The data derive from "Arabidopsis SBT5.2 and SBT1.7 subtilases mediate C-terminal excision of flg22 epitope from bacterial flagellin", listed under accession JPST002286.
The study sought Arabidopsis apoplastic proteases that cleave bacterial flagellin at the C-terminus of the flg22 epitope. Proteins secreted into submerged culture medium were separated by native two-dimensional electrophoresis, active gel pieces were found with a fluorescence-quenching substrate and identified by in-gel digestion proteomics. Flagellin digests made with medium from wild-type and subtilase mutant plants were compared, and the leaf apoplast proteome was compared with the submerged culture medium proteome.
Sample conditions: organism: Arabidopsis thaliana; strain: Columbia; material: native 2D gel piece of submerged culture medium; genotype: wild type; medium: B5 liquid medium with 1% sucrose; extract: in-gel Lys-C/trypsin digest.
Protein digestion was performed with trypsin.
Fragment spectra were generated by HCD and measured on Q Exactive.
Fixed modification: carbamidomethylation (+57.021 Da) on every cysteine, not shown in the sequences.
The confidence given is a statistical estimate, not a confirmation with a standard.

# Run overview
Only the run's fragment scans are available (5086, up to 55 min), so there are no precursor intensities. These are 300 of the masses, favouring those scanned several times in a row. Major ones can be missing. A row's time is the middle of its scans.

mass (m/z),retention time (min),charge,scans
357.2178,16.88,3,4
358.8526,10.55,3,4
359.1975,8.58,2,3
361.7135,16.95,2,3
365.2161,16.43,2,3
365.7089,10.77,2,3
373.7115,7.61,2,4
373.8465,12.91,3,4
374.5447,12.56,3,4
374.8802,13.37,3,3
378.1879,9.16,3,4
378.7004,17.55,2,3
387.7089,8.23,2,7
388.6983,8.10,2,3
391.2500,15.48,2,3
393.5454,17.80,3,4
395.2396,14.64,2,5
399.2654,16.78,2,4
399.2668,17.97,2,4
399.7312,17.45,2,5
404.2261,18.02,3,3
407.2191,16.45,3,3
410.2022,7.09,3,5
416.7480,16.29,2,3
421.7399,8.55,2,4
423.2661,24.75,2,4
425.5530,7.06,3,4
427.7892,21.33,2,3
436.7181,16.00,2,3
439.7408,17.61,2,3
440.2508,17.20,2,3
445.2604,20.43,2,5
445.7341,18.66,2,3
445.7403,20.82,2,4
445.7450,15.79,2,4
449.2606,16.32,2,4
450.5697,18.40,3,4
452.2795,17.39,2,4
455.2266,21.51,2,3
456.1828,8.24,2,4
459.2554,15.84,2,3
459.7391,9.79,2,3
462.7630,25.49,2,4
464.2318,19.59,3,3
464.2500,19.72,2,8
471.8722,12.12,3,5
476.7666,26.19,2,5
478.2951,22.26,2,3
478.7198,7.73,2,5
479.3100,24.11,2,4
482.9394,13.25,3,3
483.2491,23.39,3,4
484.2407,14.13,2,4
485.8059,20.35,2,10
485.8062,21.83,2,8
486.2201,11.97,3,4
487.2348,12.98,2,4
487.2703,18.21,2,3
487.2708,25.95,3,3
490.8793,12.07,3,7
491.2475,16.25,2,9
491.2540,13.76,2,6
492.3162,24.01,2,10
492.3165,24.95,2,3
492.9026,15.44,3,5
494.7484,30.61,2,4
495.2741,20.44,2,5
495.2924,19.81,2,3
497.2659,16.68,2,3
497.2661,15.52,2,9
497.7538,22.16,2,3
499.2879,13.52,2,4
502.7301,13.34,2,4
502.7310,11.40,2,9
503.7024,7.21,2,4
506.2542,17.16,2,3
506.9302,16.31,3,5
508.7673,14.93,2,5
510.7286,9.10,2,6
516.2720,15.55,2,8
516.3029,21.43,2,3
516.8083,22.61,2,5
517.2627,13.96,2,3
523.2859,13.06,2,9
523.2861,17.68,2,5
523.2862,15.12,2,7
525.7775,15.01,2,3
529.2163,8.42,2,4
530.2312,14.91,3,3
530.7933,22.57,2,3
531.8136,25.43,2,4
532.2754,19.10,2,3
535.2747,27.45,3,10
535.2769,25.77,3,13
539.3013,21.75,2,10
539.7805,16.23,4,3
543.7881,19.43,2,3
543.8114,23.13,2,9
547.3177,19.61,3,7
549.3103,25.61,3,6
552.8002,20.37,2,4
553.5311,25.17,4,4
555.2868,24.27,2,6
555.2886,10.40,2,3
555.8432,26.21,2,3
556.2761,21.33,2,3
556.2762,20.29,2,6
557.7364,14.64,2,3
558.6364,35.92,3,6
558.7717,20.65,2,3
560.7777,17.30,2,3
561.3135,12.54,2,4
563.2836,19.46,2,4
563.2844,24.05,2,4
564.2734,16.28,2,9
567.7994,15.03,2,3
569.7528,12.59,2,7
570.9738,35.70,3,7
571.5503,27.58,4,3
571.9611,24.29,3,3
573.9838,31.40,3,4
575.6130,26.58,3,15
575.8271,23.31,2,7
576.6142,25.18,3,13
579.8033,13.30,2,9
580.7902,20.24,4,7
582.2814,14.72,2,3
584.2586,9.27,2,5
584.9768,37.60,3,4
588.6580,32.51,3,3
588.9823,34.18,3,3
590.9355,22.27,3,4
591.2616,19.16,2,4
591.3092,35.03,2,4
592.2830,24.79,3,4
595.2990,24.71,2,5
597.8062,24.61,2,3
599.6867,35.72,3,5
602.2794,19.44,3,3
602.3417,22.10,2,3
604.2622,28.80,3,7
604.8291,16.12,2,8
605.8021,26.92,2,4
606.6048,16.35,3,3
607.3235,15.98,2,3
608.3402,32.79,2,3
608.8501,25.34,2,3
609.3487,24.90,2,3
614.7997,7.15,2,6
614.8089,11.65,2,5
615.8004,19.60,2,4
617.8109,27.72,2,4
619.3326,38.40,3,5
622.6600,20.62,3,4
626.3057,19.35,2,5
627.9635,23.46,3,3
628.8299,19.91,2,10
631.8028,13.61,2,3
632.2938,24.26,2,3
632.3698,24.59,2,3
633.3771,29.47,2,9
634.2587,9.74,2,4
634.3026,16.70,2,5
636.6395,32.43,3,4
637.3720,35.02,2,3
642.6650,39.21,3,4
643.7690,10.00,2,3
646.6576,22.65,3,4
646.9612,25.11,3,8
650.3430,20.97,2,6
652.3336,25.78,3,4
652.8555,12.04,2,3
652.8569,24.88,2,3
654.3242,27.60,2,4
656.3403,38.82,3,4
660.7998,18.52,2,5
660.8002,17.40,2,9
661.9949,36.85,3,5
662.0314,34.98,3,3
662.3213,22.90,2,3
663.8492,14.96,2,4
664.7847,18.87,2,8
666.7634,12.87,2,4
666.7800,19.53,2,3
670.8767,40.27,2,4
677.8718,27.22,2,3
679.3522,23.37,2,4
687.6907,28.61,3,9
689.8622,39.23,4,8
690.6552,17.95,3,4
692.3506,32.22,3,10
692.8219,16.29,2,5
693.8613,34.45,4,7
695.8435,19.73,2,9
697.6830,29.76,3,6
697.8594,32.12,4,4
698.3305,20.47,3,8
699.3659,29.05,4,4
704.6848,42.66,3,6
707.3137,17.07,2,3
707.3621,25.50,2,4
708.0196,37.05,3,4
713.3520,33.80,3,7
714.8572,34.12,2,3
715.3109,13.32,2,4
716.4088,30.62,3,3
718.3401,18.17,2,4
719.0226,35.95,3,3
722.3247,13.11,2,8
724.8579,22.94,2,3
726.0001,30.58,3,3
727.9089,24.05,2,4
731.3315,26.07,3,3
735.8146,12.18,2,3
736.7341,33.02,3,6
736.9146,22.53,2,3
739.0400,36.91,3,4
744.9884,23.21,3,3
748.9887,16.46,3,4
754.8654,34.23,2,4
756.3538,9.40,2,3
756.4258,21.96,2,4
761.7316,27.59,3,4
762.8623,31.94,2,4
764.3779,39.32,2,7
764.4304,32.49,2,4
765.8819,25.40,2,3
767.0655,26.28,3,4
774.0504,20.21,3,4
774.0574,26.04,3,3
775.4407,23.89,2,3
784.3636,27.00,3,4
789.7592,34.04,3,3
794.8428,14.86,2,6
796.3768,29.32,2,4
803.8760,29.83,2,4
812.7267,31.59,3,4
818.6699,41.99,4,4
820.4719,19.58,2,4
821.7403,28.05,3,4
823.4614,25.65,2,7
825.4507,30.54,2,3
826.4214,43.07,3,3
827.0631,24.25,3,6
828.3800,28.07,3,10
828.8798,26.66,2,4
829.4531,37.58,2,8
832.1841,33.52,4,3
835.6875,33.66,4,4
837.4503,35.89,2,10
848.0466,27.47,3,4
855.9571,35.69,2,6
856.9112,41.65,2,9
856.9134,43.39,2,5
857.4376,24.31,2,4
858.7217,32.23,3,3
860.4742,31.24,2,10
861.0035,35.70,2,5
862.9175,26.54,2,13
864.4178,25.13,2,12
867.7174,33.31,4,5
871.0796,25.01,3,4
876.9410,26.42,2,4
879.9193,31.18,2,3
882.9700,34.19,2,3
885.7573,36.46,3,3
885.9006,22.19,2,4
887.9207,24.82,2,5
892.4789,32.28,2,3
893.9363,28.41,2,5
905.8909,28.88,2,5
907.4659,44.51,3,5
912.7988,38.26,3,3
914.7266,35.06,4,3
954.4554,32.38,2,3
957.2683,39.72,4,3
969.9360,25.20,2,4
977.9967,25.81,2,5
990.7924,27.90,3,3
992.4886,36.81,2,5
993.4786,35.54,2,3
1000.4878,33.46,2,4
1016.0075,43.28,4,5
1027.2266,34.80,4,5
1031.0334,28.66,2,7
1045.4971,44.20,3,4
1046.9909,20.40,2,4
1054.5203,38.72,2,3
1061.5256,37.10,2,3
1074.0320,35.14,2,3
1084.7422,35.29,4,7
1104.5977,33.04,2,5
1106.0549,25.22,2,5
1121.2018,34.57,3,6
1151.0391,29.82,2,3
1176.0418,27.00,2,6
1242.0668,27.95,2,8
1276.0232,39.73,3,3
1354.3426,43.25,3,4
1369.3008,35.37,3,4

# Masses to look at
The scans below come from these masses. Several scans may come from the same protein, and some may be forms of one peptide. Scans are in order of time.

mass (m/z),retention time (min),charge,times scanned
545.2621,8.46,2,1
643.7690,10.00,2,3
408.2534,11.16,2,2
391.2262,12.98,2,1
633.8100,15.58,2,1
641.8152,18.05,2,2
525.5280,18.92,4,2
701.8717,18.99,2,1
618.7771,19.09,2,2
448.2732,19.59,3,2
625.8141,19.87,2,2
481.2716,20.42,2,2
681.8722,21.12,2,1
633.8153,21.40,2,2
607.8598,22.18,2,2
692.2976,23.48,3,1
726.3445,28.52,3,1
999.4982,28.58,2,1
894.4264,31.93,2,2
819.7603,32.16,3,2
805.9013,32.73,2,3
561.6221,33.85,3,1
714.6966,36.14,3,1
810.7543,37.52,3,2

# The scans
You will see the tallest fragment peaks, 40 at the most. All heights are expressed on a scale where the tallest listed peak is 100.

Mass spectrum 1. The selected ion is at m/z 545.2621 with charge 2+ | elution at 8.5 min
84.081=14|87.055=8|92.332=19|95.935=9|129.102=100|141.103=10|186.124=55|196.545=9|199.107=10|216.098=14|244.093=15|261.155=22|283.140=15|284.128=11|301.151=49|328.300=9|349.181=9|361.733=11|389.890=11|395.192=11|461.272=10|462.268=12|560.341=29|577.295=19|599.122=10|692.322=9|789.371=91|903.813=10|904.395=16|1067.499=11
Marked peaks: y3 = 349.181, y4 = 462.268, y5 = 577.295, y6 = 692.322, y7 = 789.371, y7(2+) = 395.192, y8 = 904.395, b2 = 186.124, b3 = 301.151, b3-H2O = 283.140, b3-NH3 = 284.128, Imm-K-NH3 = 84.081
Proposed peptide: GKDPDDLSSR, 0.99
Protein: Amidase family protein (At5g07360, F4K6N3, Arabidopsis thaliana)

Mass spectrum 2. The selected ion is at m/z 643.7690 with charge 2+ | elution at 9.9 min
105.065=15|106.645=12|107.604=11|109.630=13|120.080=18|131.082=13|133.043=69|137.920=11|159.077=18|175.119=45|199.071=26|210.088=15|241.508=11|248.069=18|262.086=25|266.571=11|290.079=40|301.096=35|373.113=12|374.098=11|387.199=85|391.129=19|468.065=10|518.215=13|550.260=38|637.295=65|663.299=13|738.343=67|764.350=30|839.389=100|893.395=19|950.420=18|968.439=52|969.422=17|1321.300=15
Marked peaks: y1 = 175.119, y3 = 387.199, y4 = 550.260, y5 = 637.295, y6 = 738.343, y7 = 839.389, y8 = 968.439, b2 = 159.077, y8-H2O = 950.420, b3-H2O = 301.096, a2 = 131.082, int(SC) = 248.069, int(CE-CO) = 262.086, int(CE) = 290.079, int(CET) = 391.129, Imm-C(cam) = 133.043
Proposed peptide: ASCETTSYPDR, 0.99
Protein: Pectinesterase inhibitor 7 (PMEI7, Q9SB37, Arabidopsis thaliana)

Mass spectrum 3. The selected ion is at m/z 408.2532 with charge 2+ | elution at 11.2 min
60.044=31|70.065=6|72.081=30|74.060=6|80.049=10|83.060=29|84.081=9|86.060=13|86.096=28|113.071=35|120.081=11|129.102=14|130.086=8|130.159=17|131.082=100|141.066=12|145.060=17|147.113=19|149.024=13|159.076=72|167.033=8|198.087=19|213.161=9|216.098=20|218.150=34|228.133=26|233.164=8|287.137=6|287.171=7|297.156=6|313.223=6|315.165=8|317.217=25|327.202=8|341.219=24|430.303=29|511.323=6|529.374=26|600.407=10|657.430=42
Marked peaks: y1 = 147.113, y2 = 218.150, y3 = 317.217, y4 = 430.303, y5 = 529.374, y6 = 600.407, y7 = 657.430, b2 = 159.076, b3 = 216.098, b4 = 287.137, y1-H2O = 129.102, y1-NH3 = 130.086, b2-H2O = 141.066, b3-H2O = 198.087, a2 = 131.082, int(SG) = 145.060, int(VL) = 213.161, int(GAV) = 228.133, int(SGAV) = 315.165, int(GAVL) = 341.219, Imm-S = 60.044, Imm-V = 72.081, Imm-K-NH3 = 84.081, Imm-L/I = 86.096
Proposed peptide: ASGAVLVAK, 0.85 or SAGAVLVAK, 0.15
Different peptides fit this precursor.
Protein: Amidase family protein (At5g07360, F4K6N3, Arabidopsis thaliana)

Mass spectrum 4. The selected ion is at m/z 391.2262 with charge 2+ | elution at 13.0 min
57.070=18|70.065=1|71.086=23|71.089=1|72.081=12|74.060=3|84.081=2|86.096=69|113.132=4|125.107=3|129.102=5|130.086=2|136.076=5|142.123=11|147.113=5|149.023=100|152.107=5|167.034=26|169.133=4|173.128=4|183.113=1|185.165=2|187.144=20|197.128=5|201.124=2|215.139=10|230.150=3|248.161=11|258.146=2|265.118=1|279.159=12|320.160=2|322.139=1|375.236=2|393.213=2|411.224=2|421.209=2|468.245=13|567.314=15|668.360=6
Marked peaks: y1 = 147.113, y2 = 248.161, y3 = 411.224, y4 = 468.245, y5 = 567.314, y6 = 668.360, b2 = 215.139, y1-H2O = 129.102, y1-NH3 = 130.086, y2-H2O = 230.150, y3-H2O = 393.213, b2-H2O = 197.128, a2 = 187.144, int(TV-CO) = 173.128, int(TV-H2O) = 183.113, int(TV) = 201.124, int(TVG) = 258.146, int(YT) = 265.118, int(VGY) = 320.160, int(GYT) = 322.139, int(TVGY) = 421.209, Imm-V = 72.081, Imm-T = 74.060, Imm-K-NH3 = 84.081, Imm-L/I = 86.096, Imm-Y = 136.076
Proposed peptide: LTVGYTK, 0.99
Protein: Amidase family protein (At5g07360, F4K6N3, Arabidopsis thaliana)

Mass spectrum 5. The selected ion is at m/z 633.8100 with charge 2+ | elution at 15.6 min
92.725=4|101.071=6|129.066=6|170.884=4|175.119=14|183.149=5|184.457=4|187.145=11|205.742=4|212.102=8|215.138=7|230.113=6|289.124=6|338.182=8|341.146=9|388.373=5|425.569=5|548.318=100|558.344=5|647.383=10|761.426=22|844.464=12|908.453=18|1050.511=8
Marked peaks: y1 = 175.119, y2 = 338.182, y4 = 548.318, y5 = 647.383, y6 = 761.426, y7 = 908.453, b2 = 129.066, b3 = 230.113, y7-CH4SO = 844.464, b3-H2O = 212.102, b4-H2O = 341.146, a2 = 101.071
Proposed peptide: GATEM[Oxidation]NVPIYR, 0.99
Protein: Amidase family protein (At5g07360, F4K6N3, Arabidopsis thaliana)

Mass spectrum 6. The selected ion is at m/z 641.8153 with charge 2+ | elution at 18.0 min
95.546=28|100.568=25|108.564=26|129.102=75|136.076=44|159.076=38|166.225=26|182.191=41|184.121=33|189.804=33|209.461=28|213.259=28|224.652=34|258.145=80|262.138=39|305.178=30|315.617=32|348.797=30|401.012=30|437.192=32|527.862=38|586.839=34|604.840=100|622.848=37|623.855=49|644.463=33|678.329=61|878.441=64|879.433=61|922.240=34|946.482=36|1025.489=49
Marked peaks: y2 = 262.138, y6 = 678.329, y8 = 878.441, y9 = 1025.489, b2 = 159.076, b3 = 258.145, y1-H2O = 129.102
Proposed peptide: TGVM[Oxidation]SISESLDK, 0.90
Protein: Amidase family protein (At5g07360, F4K6N3, Arabidopsis thaliana)

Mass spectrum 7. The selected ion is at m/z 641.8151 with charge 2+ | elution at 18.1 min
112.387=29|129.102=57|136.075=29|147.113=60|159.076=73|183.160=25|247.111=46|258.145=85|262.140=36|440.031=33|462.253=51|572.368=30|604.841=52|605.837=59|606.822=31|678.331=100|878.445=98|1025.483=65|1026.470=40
Same precursor as scan 6 and at about the same time. The peaks in common include that scan's b2, b3, y2, y6, y8 and y9.
Marked peaks: y1 = 147.113, y2 = 262.140, y4 = 462.253, y6 = 678.331, y8 = 878.445, y9 = 1025.483, b2 = 159.076, b3 = 258.145, y1-H2O = 129.102, int(VM[Oxidation]) = 247.111
Proposed peptide: TGVM[Oxidation]SISESLDK, 0.99
Protein: Amidase family protein (At5g07360, F4K6N3, Arabidopsis thaliana)

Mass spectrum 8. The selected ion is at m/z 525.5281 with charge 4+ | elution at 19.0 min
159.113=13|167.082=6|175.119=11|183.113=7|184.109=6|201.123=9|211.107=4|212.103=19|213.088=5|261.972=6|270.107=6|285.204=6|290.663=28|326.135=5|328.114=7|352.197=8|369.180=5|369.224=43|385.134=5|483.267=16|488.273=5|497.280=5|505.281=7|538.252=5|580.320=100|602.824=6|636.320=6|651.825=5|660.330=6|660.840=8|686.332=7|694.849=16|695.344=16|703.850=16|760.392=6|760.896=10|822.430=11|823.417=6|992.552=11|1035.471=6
Marked peaks: y1 = 175.119, y3 = 369.224, y4 = 483.267, y5 = 580.320, y5(2+) = 290.663, b2 = 285.204, b9 = 992.552, b11(2+) = 602.824, b12(2+) = 660.330, b13(2+) = 703.850, b14(2+) = 760.392, y3-NH3 = 352.197, b12-NH3(2+) = 651.825, b13-H2O(2+) = 694.849, int(SI-H2O) = 183.113, int(PN-CO) = 184.109, int(SI) = 201.123, int(PN) = 212.103, int(PD) = 213.088, int(GPD) = 270.107, int(PDD) = 328.114, int(GPDD) = 385.134, int(PPIDD) = 538.252, b14(2+) 13C = 760.896
Proposed peptide: KRPPIDDLGPDDSIPNPPR, 0.99
Protein: Amidase family protein (At5g07360, F4K6N3, Arabidopsis thaliana)

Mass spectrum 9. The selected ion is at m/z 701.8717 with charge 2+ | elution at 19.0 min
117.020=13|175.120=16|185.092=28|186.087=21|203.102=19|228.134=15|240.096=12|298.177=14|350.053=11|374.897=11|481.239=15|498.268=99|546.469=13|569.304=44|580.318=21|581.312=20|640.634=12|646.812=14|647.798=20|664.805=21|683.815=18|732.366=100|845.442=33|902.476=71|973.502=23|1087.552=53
Marked peaks: y1 = 175.120, y4 = 498.268, y5 = 569.304, y6 = 732.366, y7 = 845.442, y8 = 902.476, y9 = 973.502, y10 = 1087.552, b2 = 203.102, y4-NH3 = 481.239, b2-H2O = 185.092, b3-H2O = 298.177, int(NA) = 186.087, int(IN) = 228.134
Proposed peptide: TTINAGIYAPPER, 0.99
Protein: Amidase family protein (At5g07360, F4K6N3, Arabidopsis thaliana)

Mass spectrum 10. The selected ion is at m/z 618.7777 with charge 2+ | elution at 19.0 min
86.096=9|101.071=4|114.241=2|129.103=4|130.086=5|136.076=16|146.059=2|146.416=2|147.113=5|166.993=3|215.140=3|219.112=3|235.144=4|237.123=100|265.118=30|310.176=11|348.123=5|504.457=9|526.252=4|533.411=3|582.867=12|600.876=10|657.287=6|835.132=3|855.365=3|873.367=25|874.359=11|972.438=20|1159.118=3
Marked peaks: y1 = 147.113, y2 = 310.176, y4 = 526.252, y5 = 657.287, y7 = 873.367, y8 = 972.438, b2 = 265.118, y1-H2O = 129.103, y1-NH3 = 130.086, a2 = 237.123, int(SEM) = 348.123, Imm-Y = 136.076
Proposed peptide: TYVSEMTDYK, 0.99
Protein: Pectinesterase inhibitor 7 (PMEI7, Q9SB37, Arabidopsis thaliana)

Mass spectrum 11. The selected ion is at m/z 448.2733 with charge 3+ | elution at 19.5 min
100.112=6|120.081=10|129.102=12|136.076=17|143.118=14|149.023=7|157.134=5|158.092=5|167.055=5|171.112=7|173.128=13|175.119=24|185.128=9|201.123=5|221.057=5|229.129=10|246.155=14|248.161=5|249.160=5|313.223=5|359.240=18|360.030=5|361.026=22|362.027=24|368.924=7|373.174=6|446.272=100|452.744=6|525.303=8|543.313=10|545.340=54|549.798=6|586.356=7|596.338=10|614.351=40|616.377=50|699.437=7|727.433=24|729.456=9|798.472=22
Marked peaks: y1 = 175.119, y2 = 246.155, y3 = 359.240, y4 = 446.272, y5 = 545.340, y6 = 616.377, y7 = 729.456, b3 = 313.223, b5 = 543.313, b6 = 614.351, b7 = 727.433, b8 = 798.472, y1-NH3 = 158.092, y2-NH3 = 229.129, b5-H2O = 525.303, b6-H2O = 596.338, a6 = 586.356, a7 = 699.437, int(AV-CO) = 143.118, int(LA-CO) = 157.134, int(AV) = 171.112, int(SI-CO) = 173.128, int(LA) = 185.128, int(SI) = 201.123, int(AETA) = 373.174
Proposed peptide: KLAETALAVSIAR, 0.99
Protein: Pectinesterase inhibitor 7 (PMEI7, Q9SB37, Arabidopsis thaliana)

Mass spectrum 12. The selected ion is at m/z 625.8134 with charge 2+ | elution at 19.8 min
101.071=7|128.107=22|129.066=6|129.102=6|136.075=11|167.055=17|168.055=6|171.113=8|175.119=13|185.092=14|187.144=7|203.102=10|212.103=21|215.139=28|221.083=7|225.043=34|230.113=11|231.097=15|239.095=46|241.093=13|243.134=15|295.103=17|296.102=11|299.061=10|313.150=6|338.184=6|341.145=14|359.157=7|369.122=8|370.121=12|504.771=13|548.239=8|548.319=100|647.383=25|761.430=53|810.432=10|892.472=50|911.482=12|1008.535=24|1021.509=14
Relative to scan 5, the neutral mass is about 15.99 Da lighter. Shared peaks include that scan's b2, b3, y1, y2, y4, y5 and y6. Shifted by that mass: scan 5's y7 to 892.472.
Marked peaks: y1 = 175.119, y2 = 338.184, y4 = 548.319, y5 = 647.383, y6 = 761.430, y7 = 892.472, y8 = 1021.509, b2 = 129.066, b3 = 230.113, b4 = 359.157, b3-H2O = 212.103, b4-H2O = 341.145, a2 = 101.071, int(TE-CO) = 203.102, int(TE) = 231.097, Imm-Y = 136.075
Proposed peptide: GATEMNVPIYR, 0.99
Protein: Amidase family protein (At5g07360, F4K6N3, Arabidopsis thaliana)

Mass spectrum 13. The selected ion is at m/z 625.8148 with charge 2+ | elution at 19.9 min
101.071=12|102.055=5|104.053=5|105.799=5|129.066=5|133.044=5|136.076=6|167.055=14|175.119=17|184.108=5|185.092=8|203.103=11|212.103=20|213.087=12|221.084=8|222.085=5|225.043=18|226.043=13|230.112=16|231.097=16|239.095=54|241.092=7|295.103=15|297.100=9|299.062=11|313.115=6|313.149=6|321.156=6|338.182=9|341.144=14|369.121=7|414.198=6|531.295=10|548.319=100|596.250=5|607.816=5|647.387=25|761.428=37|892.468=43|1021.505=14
Same precursor as scan 12 and at about the same time. The peaks in common include scan 12's b3, y1, y2, y4, y5, y6, y7 and y8.
Marked peaks: y1 = 175.119, y2 = 338.182, y4 = 548.319, y5 = 647.387, y6 = 761.428, y7 = 892.468, y8 = 1021.505, b2 = 129.066, b3 = 230.112, y2-NH3 = 321.156, y4-NH3 = 531.295, b3-H2O = 212.103, b4-H2O = 341.144, a2 = 101.071, int(TE-CO) = 203.103, int(TE-H2O) = 213.087, int(TE) = 231.097, Imm-E = 102.055, Imm-M = 104.053, Imm-Y = 136.076
Proposed peptide: GATEMNVPIYR, 0.99
Protein: Amidase family protein (At5g07360, F4K6N3, Arabidopsis thaliana)

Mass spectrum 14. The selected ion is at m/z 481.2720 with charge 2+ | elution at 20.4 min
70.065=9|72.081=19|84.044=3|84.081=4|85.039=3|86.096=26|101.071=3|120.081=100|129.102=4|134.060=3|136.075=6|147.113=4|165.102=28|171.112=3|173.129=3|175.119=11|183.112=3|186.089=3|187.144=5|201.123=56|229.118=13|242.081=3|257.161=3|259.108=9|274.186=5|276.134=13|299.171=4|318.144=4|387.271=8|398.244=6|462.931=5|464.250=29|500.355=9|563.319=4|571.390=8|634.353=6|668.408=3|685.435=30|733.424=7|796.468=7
Marked peaks: y1 = 147.113, y4 = 464.250, y5 = 563.319, y6 = 634.353, y7 = 733.424, b2 = 229.118, y1-H2O = 129.102, a2 = 201.123, int(PGY) = 318.144, Imm-P = 70.065, Imm-V = 72.081, Imm-K-NH3 = 84.081, Imm-L/I = 86.096, Imm-Y = 136.075
Proposed peptide: DIVAVPGYK, 0.99
Protein: Amidase family protein (At5g07360, F4K6N3, Arabidopsis thaliana)

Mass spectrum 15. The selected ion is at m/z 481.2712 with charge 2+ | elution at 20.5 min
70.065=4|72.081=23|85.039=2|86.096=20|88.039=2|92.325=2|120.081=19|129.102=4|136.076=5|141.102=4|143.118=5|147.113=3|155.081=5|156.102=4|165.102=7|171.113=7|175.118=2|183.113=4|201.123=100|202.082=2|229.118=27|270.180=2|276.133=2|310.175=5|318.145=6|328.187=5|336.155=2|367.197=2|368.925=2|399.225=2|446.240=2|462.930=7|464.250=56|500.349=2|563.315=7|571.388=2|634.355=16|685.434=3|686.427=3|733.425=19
The same precursor as scan 14 and at about the same time. The peaks in common include scan 14's b2, y1, y4, y5, y6 and y7.
Marked peaks: y1 = 147.113, y2 = 310.175, y3 = 367.197, y4 = 464.250, y5 = 563.315, y6 = 634.355, y7 = 733.425, b2 = 229.118, b3 = 328.187, b4 = 399.225, y1-H2O = 129.102, y4-H2O = 446.240, a1 = 88.039, a2 = 201.123, int(VA-CO) = 143.118, int(PG) = 155.081, int(VA) = 171.113, int(VAV) = 270.180, int(PGY) = 318.145, Imm-P = 70.065, Imm-V = 72.081, Imm-L/I = 86.096, Imm-Y = 136.076
Proposed peptide: DIVAVPGYK, 0.99
Protein: Amidase family protein (At5g07360, F4K6N3, Arabidopsis thaliana)

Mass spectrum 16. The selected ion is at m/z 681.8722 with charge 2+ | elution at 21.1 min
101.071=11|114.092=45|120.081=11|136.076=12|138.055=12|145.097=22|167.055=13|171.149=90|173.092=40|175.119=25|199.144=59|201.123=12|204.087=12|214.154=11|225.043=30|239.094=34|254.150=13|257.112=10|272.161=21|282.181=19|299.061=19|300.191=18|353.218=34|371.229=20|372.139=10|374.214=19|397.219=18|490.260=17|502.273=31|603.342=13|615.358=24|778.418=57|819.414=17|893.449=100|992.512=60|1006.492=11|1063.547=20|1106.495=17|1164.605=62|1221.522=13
Marked peaks: y1 = 175.119, y3 = 374.214, y4 = 502.273, y5 = 615.358, y6 = 778.418, y7 = 893.449, y8 = 992.512, y9 = 1063.547, y10 = 1164.605, b2 = 199.144, b3 = 300.191, b4 = 371.229, b3-H2O = 282.181, b4-H2O = 353.218, a2 = 171.149, int(TA-CO) = 145.097, int(TA) = 173.092, int(VT) = 201.123, int(VTA-H2O) = 254.150, int(VTA) = 272.161, Imm-Q = 101.071, Imm-Y = 136.076
Proposed peptide: VVTAVDYIQAQR, 0.99
Protein: Amidase family protein (At5g07360, F4K6N3, Arabidopsis thaliana)

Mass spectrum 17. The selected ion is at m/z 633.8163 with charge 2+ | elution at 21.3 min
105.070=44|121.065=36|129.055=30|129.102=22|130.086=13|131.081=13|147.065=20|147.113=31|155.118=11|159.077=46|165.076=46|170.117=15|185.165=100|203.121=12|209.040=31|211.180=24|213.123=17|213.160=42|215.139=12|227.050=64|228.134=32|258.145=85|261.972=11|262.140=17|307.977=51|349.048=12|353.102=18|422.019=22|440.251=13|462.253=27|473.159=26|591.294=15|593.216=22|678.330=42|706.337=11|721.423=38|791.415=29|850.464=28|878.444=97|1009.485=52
Relative to scan 7, this peptide measures about 16.00 Da lighter. The peaks in common include that scan's b2, b3, y1, y2, y4, y6 and y8. Moved by the same mass: that scan's y9 to 1009.485.
Marked peaks: y1 = 147.113, y2 = 262.140, y4 = 462.253, y5 = 591.294, y6 = 678.330, y7 = 791.415, y8 = 878.444, y9 = 1009.485, b2 = 159.077, b3 = 258.145, y1-H2O = 129.102, y1-NH3 = 130.086, a2 = 131.081
Proposed peptide: TGVMSISESLDK, 0.99
Protein: Amidase family protein (At5g07360, F4K6N3, Arabidopsis thaliana)

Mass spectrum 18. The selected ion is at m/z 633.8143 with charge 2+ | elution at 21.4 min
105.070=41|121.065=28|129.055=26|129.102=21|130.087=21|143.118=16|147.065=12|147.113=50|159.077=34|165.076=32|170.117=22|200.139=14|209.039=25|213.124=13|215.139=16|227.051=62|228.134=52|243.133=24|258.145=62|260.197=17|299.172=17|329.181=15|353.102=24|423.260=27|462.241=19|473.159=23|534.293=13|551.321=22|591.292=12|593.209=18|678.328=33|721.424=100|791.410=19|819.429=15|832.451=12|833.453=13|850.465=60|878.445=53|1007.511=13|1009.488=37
Same precursor as scan 17 and at about the same time. Recurring here: that scan's b2, b3, y1, y5, y6, y7, y8 and y9.
Marked peaks: y1 = 147.113, y5 = 591.292, y6 = 678.328, y7 = 791.410, y8 = 878.445, y9 = 1009.488, b2 = 159.077, b3 = 258.145, y1-H2O = 129.102, y1-NH3 = 130.087
Proposed peptide: TGVMSISESLDK, 0.99
Protein: Amidase family protein (At5g07360, F4K6N3, Arabidopsis thaliana)

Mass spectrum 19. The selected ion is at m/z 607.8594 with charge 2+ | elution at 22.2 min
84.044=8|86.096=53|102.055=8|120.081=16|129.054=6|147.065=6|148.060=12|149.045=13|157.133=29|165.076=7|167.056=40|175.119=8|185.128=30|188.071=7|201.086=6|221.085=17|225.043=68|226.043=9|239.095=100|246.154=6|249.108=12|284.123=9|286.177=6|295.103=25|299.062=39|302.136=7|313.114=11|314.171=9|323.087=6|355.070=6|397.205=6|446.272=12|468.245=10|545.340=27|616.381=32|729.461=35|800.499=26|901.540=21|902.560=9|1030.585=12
Against scan 11, this peptide measures about 128.09 Da lighter. Shared peaks include that scan's y1, y2, y4, y5, y6 and y7. Moved by the same mass: that scan's b3 to 185.128 (b2 here).
Marked peaks: y1 = 175.119, y2 = 246.154, y4 = 446.272, y5 = 545.340, y6 = 616.381, y7 = 729.461, y8 = 800.499, y9 = 901.540, y10 = 1030.585, b2 = 185.128, b3 = 314.171, b4-H2O = 397.205, b5-H2O = 468.245, a2 = 157.133, a3 = 286.177, int(AE) = 201.086, int(AET-H2O) = 284.123, int(AET) = 302.136, Imm-E-H2O = 84.044, Imm-L/I = 86.096, Imm-E = 102.055
Proposed peptide: LAETALAVSIAR, 0.99
Protein: Pectinesterase inhibitor 7 (PMEI7, Q9SB37, Arabidopsis thaliana)

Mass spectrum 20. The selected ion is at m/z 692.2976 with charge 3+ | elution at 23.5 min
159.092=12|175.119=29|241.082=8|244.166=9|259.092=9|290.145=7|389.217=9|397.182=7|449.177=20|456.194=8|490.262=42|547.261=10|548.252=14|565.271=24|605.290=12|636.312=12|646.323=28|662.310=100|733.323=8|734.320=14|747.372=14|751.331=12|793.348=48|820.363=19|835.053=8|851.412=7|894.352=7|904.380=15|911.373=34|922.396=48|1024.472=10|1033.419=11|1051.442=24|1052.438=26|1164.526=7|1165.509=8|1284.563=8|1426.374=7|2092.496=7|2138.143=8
Marked peaks: y1 = 175.119, y2 = 290.145, y3 = 389.217, y4 = 490.262, y5 = 605.290, y6 = 662.310, y7 = 793.348, y7(2+) = 397.182, y8 = 922.396, y9 = 1051.442, y10 = 1164.526, b5 = 565.271, b6 = 636.312, b7 = 751.331, b8 = 911.373, b8(2+) = 456.194, b9 = 1024.472, y8-H2O = 904.380, y9-H2O = 1033.419, b4-NH3 = 449.177, b5-H2O = 547.261, b5-NH3 = 548.252, b7-H2O = 733.323, b7-NH3 = 734.320, b8-NH3 = 894.352, int(EE-H2O) = 241.082, int(EE) = 259.092, y9 13C = 1052.438
Proposed peptide: QHEAVADCLEEMGDTVDR, 0.99
Protein: Pectinesterase inhibitor 7 (PMEI7, Q9SB37, Arabidopsis thaliana)

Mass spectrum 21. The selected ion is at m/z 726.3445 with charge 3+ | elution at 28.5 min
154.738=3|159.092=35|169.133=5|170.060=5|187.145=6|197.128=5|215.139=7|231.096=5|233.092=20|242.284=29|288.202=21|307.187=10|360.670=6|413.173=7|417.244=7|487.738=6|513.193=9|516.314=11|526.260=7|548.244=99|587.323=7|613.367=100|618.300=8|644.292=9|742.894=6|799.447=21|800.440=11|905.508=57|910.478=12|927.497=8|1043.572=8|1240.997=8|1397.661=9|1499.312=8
Marked peaks: y2 = 288.202, y3 = 417.244, y4 = 516.314, y5 = 613.367, y5(2+) = 307.187, y6 = 799.447, y7 = 927.497, b6 = 644.292, y7-NH3 = 910.478, b5-H2O = 513.193, int(PV-CO) = 169.133, int(PV) = 197.128, Imm-W = 159.092
Proposed peptide: TGQEDLYEAQDQWPVELR, 0.90
Protein: Amidase family protein (At5g07360, F4K6N3, Arabidopsis thaliana)

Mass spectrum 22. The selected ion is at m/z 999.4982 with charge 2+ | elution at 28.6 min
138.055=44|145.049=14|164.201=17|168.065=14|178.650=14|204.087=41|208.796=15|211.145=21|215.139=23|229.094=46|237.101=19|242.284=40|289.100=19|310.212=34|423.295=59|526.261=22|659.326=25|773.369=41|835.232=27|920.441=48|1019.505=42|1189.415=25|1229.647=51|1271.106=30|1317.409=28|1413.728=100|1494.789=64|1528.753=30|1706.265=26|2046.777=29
Marked peaks: y5 = 659.326, y6 = 773.369, y7 = 920.441, y8 = 1019.505, y10 = 1229.647, y12 = 1413.728, b3 = 229.094, int(PLV) = 310.212
Proposed peptide: NGGLENPSPLVFNPSWNR, 0.90
Protein: Amidase family protein (At5g07360, F4K6N3, Arabidopsis thaliana)

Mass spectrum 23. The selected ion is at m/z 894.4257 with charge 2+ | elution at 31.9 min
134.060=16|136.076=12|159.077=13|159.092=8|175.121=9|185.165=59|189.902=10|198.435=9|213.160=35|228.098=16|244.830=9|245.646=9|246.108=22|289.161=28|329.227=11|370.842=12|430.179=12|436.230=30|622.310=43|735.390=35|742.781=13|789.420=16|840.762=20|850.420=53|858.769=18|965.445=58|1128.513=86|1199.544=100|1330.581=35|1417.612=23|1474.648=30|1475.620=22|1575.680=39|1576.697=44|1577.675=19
Marked peaks: y1 = 175.121, y3 = 289.161, y4 = 436.230, y5 = 622.310, y6 = 735.390, y7 = 850.420, y8 = 965.445, y9 = 1128.513, y10 = 1199.544, y11 = 1330.581, y12 = 1417.612, y13 = 1474.648, y14 = 1575.680, b2 = 213.160, a2 = 185.165, int(TG) = 159.077, int(TGS-H2O) = 228.098, int(TGS) = 246.108, Imm-Y = 136.076, Imm-W = 159.092, y14 13C = 1576.697
Proposed peptide: LVTGSMAYDDIWFGGR, 0.99
Protein: Amidase family protein (At5g07360, F4K6N3, Arabidopsis thaliana)

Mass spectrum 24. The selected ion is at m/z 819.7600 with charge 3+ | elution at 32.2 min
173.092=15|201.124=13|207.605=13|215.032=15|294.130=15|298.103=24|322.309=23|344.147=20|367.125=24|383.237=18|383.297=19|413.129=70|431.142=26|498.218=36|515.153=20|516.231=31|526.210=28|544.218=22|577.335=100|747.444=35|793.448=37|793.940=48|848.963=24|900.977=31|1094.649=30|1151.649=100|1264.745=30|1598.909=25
Marked peaks: y5 = 577.335, y7 = 747.444, y10 = 1094.649, y11 = 1151.649, y12 = 1264.745, y15(2+) = 793.448, y17(2+) = 900.977, b4 = 431.142, b5 = 544.218, y16-NH3(2+) = 848.963, b3-H2O = 298.103, b4-H2O = 413.129, b5-H2O = 526.210, a2 = 173.092, a5 = 516.231, int(LS) = 201.124, int(DDL) = 344.147
Proposed peptide: EADDLLSQGTYLGPLHGIPYGLK, 0.90
Protein: Amidase family protein (At5g07360, F4K6N3, Arabidopsis thaliana)

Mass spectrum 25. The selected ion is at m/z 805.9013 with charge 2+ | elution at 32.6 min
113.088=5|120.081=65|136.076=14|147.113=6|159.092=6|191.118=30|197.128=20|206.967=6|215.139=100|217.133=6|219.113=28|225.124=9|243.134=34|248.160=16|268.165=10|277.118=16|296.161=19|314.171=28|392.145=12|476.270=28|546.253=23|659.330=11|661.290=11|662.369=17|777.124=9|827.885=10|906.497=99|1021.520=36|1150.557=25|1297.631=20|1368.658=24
Marked peaks: y1 = 147.113, y2 = 248.160, y4 = 476.270, y6 = 662.369, y8 = 906.497, y9 = 1021.520, y10 = 1150.557, y11 = 1297.631, y12 = 1368.658, b2 = 243.134, b3 = 314.171, b2-H2O = 225.124, b3-H2O = 296.161, a2 = 215.139, int(AF-CO) = 191.118, int(AF) = 219.113, int(FE) = 277.118, int(FED) = 392.145, int(PFSVD) = 546.253, Imm-F = 120.081
Proposed peptide: EIAFEDPFSVDITK, 0.99
Protein: Amidase family protein (At5g07360, F4K6N3, Arabidopsis thaliana)

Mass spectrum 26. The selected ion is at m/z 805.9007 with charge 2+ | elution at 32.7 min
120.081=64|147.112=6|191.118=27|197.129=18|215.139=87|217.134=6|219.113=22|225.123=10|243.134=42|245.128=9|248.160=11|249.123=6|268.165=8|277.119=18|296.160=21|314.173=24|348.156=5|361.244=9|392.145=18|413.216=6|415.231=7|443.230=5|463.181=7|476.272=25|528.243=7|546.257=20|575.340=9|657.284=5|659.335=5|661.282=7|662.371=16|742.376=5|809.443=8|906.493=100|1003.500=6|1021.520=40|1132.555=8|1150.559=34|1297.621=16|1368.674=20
The same precursor as scan 25 and at about the same time. The peaks in common include that scan's y2, y4, y6, y8, y9, y10, y11 and y12.
Marked peaks: y1 = 147.112, y2 = 248.160, y3 = 361.244, y4 = 476.272, y5 = 575.340, y6 = 662.371, y7 = 809.443, y8 = 906.493, y9 = 1021.520, y10 = 1150.559, y11 = 1297.621, y12 = 1368.674, b2 = 243.134, b3 = 314.173, y9-H2O = 1003.500, y10-H2O = 1132.555, b2-H2O = 225.123, b3-H2O = 296.160, b4-H2O = 443.230, a2 = 215.139, int(AF-CO) = 191.118, int(PF-CO) = 217.134, int(AF) = 219.113, int(PF) = 245.128, int(FE-CO) = 249.123, int(FE) = 277.119, int(AFE) = 348.156, int(FED) = 392.145, int(AFED) = 463.181, int(PFSVD) = 546.257, int(PFSVDI) = 659.335, Imm-F = 120.081
Proposed peptide: EIAFEDPFSVDITK, 0.99
Protein: Amidase family protein (At5g07360, F4K6N3, Arabidopsis thaliana)

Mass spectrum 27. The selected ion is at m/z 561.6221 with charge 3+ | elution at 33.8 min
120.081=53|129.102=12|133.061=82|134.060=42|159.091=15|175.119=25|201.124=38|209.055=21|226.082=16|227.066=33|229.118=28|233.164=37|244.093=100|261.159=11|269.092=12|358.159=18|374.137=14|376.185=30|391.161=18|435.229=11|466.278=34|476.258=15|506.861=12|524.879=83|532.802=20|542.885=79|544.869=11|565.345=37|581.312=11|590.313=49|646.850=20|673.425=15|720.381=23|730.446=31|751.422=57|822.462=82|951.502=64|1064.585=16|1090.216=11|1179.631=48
Marked peaks: y1 = 175.119, y3 = 466.278, y4 = 565.345, y5 = 751.422, y6 = 822.462, y7 = 951.502, y7(2+) = 476.258, y8 = 1064.585, y8(2+) = 532.802, y9 = 1179.631, y9(2+) = 590.313, y10(2+) = 646.850, y11(2+) = 720.381, b2 = 244.093, b3 = 391.161, y9-H2O(2+) = 581.312, b2-H2O = 226.082, b2-NH3 = 227.066, b3-NH3 = 374.137, int(LD-CO) = 201.124, int(LD) = 229.118, int(FL-CO) = 233.164, int(FL) = 261.159, int(DIE) = 358.159, int(FLD) = 376.185, Imm-F = 120.081, Imm-W = 159.091
Proposed peptide: DQFLDIEAWVYKR, 0.99
Protein: Amidase family protein (At5g07360, F4K6N3, Arabidopsis thaliana)

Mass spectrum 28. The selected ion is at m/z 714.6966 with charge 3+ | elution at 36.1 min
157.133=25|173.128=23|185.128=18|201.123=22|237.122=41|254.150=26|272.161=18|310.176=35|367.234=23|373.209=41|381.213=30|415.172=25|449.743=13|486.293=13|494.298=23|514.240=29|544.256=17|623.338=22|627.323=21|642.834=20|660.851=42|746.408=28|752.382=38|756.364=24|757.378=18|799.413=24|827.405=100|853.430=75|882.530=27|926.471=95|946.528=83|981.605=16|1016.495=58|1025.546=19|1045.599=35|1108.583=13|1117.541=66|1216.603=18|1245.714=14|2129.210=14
Marked peaks: y2 = 310.176, y3 = 381.213, y4 = 494.298, y5 = 623.338, y6 = 752.382, y7 = 853.430, y8 = 1016.495, y9 = 1117.541, y10 = 1216.603, b3 = 415.172, b4 = 514.240, b5 = 627.323, b6 = 756.364, b7 = 827.405, b8 = 926.471, b9 = 1025.546, b10-H2O = 1108.583, a7 = 799.413, int(VT-CO) = 173.128, int(VT) = 201.123
Proposed peptide: YNHVLEAVVTYTEELAYK, 0.99
Protein: Amidase family protein (At5g07360, F4K6N3, Arabidopsis thaliana)
Likely also present: AISLVSLLM[Oxidation]LPEK, charge 2, m/z 715.42; its peaks: b2 = 185.128, b3 = 272.161, y3 = 373.209, y4 = 486.293, y6 = 746.408, y8 = 946.528, y9 = 1045.599, y11 = 1245.714

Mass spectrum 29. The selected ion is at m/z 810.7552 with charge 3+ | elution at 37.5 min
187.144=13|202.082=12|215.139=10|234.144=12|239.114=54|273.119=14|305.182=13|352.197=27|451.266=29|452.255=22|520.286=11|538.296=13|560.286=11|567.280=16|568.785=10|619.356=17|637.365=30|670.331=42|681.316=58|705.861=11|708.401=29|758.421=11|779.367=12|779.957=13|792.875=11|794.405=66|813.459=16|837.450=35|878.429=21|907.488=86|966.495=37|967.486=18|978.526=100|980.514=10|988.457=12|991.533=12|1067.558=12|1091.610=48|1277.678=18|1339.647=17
Marked peaks: y2 = 234.144, y3 = 305.182, y4 = 452.255, y5 = 567.280, y6 = 681.316, y7 = 794.405, y8 = 907.488, y9 = 978.526, y10 = 1091.610, b2 = 239.114, b3 = 352.197, b4 = 451.266, b5 = 538.296, b6 = 637.365, b7 = 708.401, b8 = 837.450, b9 = 966.495, b10 = 1067.558, b13 = 1339.647, b13(2+) = 670.331, b5-H2O = 520.286, b6-H2O = 619.356, b11-H2O(2+) = 568.785, int(SN) = 202.082, int(SNA) = 273.119
Proposed peptide: THIVSVAEETSNALALINDFASK, 0.99
Protein: Pectinesterase inhibitor 7 (PMEI7, Q9SB37, Arabidopsis thaliana)

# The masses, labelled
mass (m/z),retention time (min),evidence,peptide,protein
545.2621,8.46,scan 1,GKDPDDLSSR,Amidase family protein (F4K6N3)
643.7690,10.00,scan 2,ASCETTSYPDR,PMEI7
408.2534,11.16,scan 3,ASGAVLVAK,Amidase family protein (F4K6N3)
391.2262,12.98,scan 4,LTVGYTK,Amidase family protein (F4K6N3)
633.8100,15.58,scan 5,GATEM[Oxidation]NVPIYR,Amidase family protein (F4K6N3)
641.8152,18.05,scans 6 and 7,TGVM[Oxidation]SISESLDK,Amidase family protein (F4K6N3)
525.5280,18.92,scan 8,KRPPIDDLGPDDSIPNPPR,Amidase family protein (F4K6N3)
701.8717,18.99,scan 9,TTINAGIYAPPER,Amidase family protein (F4K6N3)
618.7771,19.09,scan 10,TYVSEMTDYK,PMEI7
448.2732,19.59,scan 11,KLAETALAVSIAR,PMEI7
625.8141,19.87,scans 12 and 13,GATEMNVPIYR,Amidase family protein (F4K6N3)
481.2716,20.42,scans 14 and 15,DIVAVPGYK,Amidase family protein (F4K6N3)
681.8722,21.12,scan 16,VVTAVDYIQAQR,Amidase family protein (F4K6N3)
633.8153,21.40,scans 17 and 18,TGVMSISESLDK,Amidase family protein (F4K6N3)
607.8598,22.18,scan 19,LAETALAVSIAR,PMEI7
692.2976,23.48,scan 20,QHEAVADCLEEMGDTVDR,PMEI7
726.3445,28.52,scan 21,TGQEDLYEAQDQWPVELR,Amidase family protein (F4K6N3)
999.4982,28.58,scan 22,NGGLENPSPLVFNPSWNR,Amidase family protein (F4K6N3)
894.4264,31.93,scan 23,LVTGSMAYDDIWFGGR,Amidase family protein (F4K6N3)
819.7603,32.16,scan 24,EADDLLSQGTYLGPLHGIPYGLK,Amidase family protein (F4K6N3)
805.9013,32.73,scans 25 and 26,EIAFEDPFSVDITK,Amidase family protein (F4K6N3)
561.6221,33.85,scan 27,DQFLDIEAWVYKR,Amidase family protein (F4K6N3)
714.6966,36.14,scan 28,YNHVLEAVVTYTEELAYK,Amidase family protein (F4K6N3)
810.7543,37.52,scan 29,THIVSVAEETSNALALINDFASK,PMEI7

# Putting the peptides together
- Scans 1, 3, 4, 5, 6, 7, 8, 9, 12, 13, 14, 15, 16, 17, 18, 21, 22, 23, 24, 25, 26, 27 and 28: 16 peptides of Amidase family protein (At5g07360, F4K6N3, Arabidopsis thaliana). These scans cover residues 136-146, 156-173, 233-250, 254-285, 295-307, 310-334, 395-406, 426-456, 507-524, 528-539, 599-611 and 631-649 of its 659 residues.
- Scans 2, 10, 11, 19, 20 and 29: 6 peptides of Pectinesterase inhibitor 7 (PMEI7, Q9SB37, Arabidopsis thaliana). These scans cover residues 40-50, 68-80, 86-95, 101-118 and 178-200 of its 201 residues.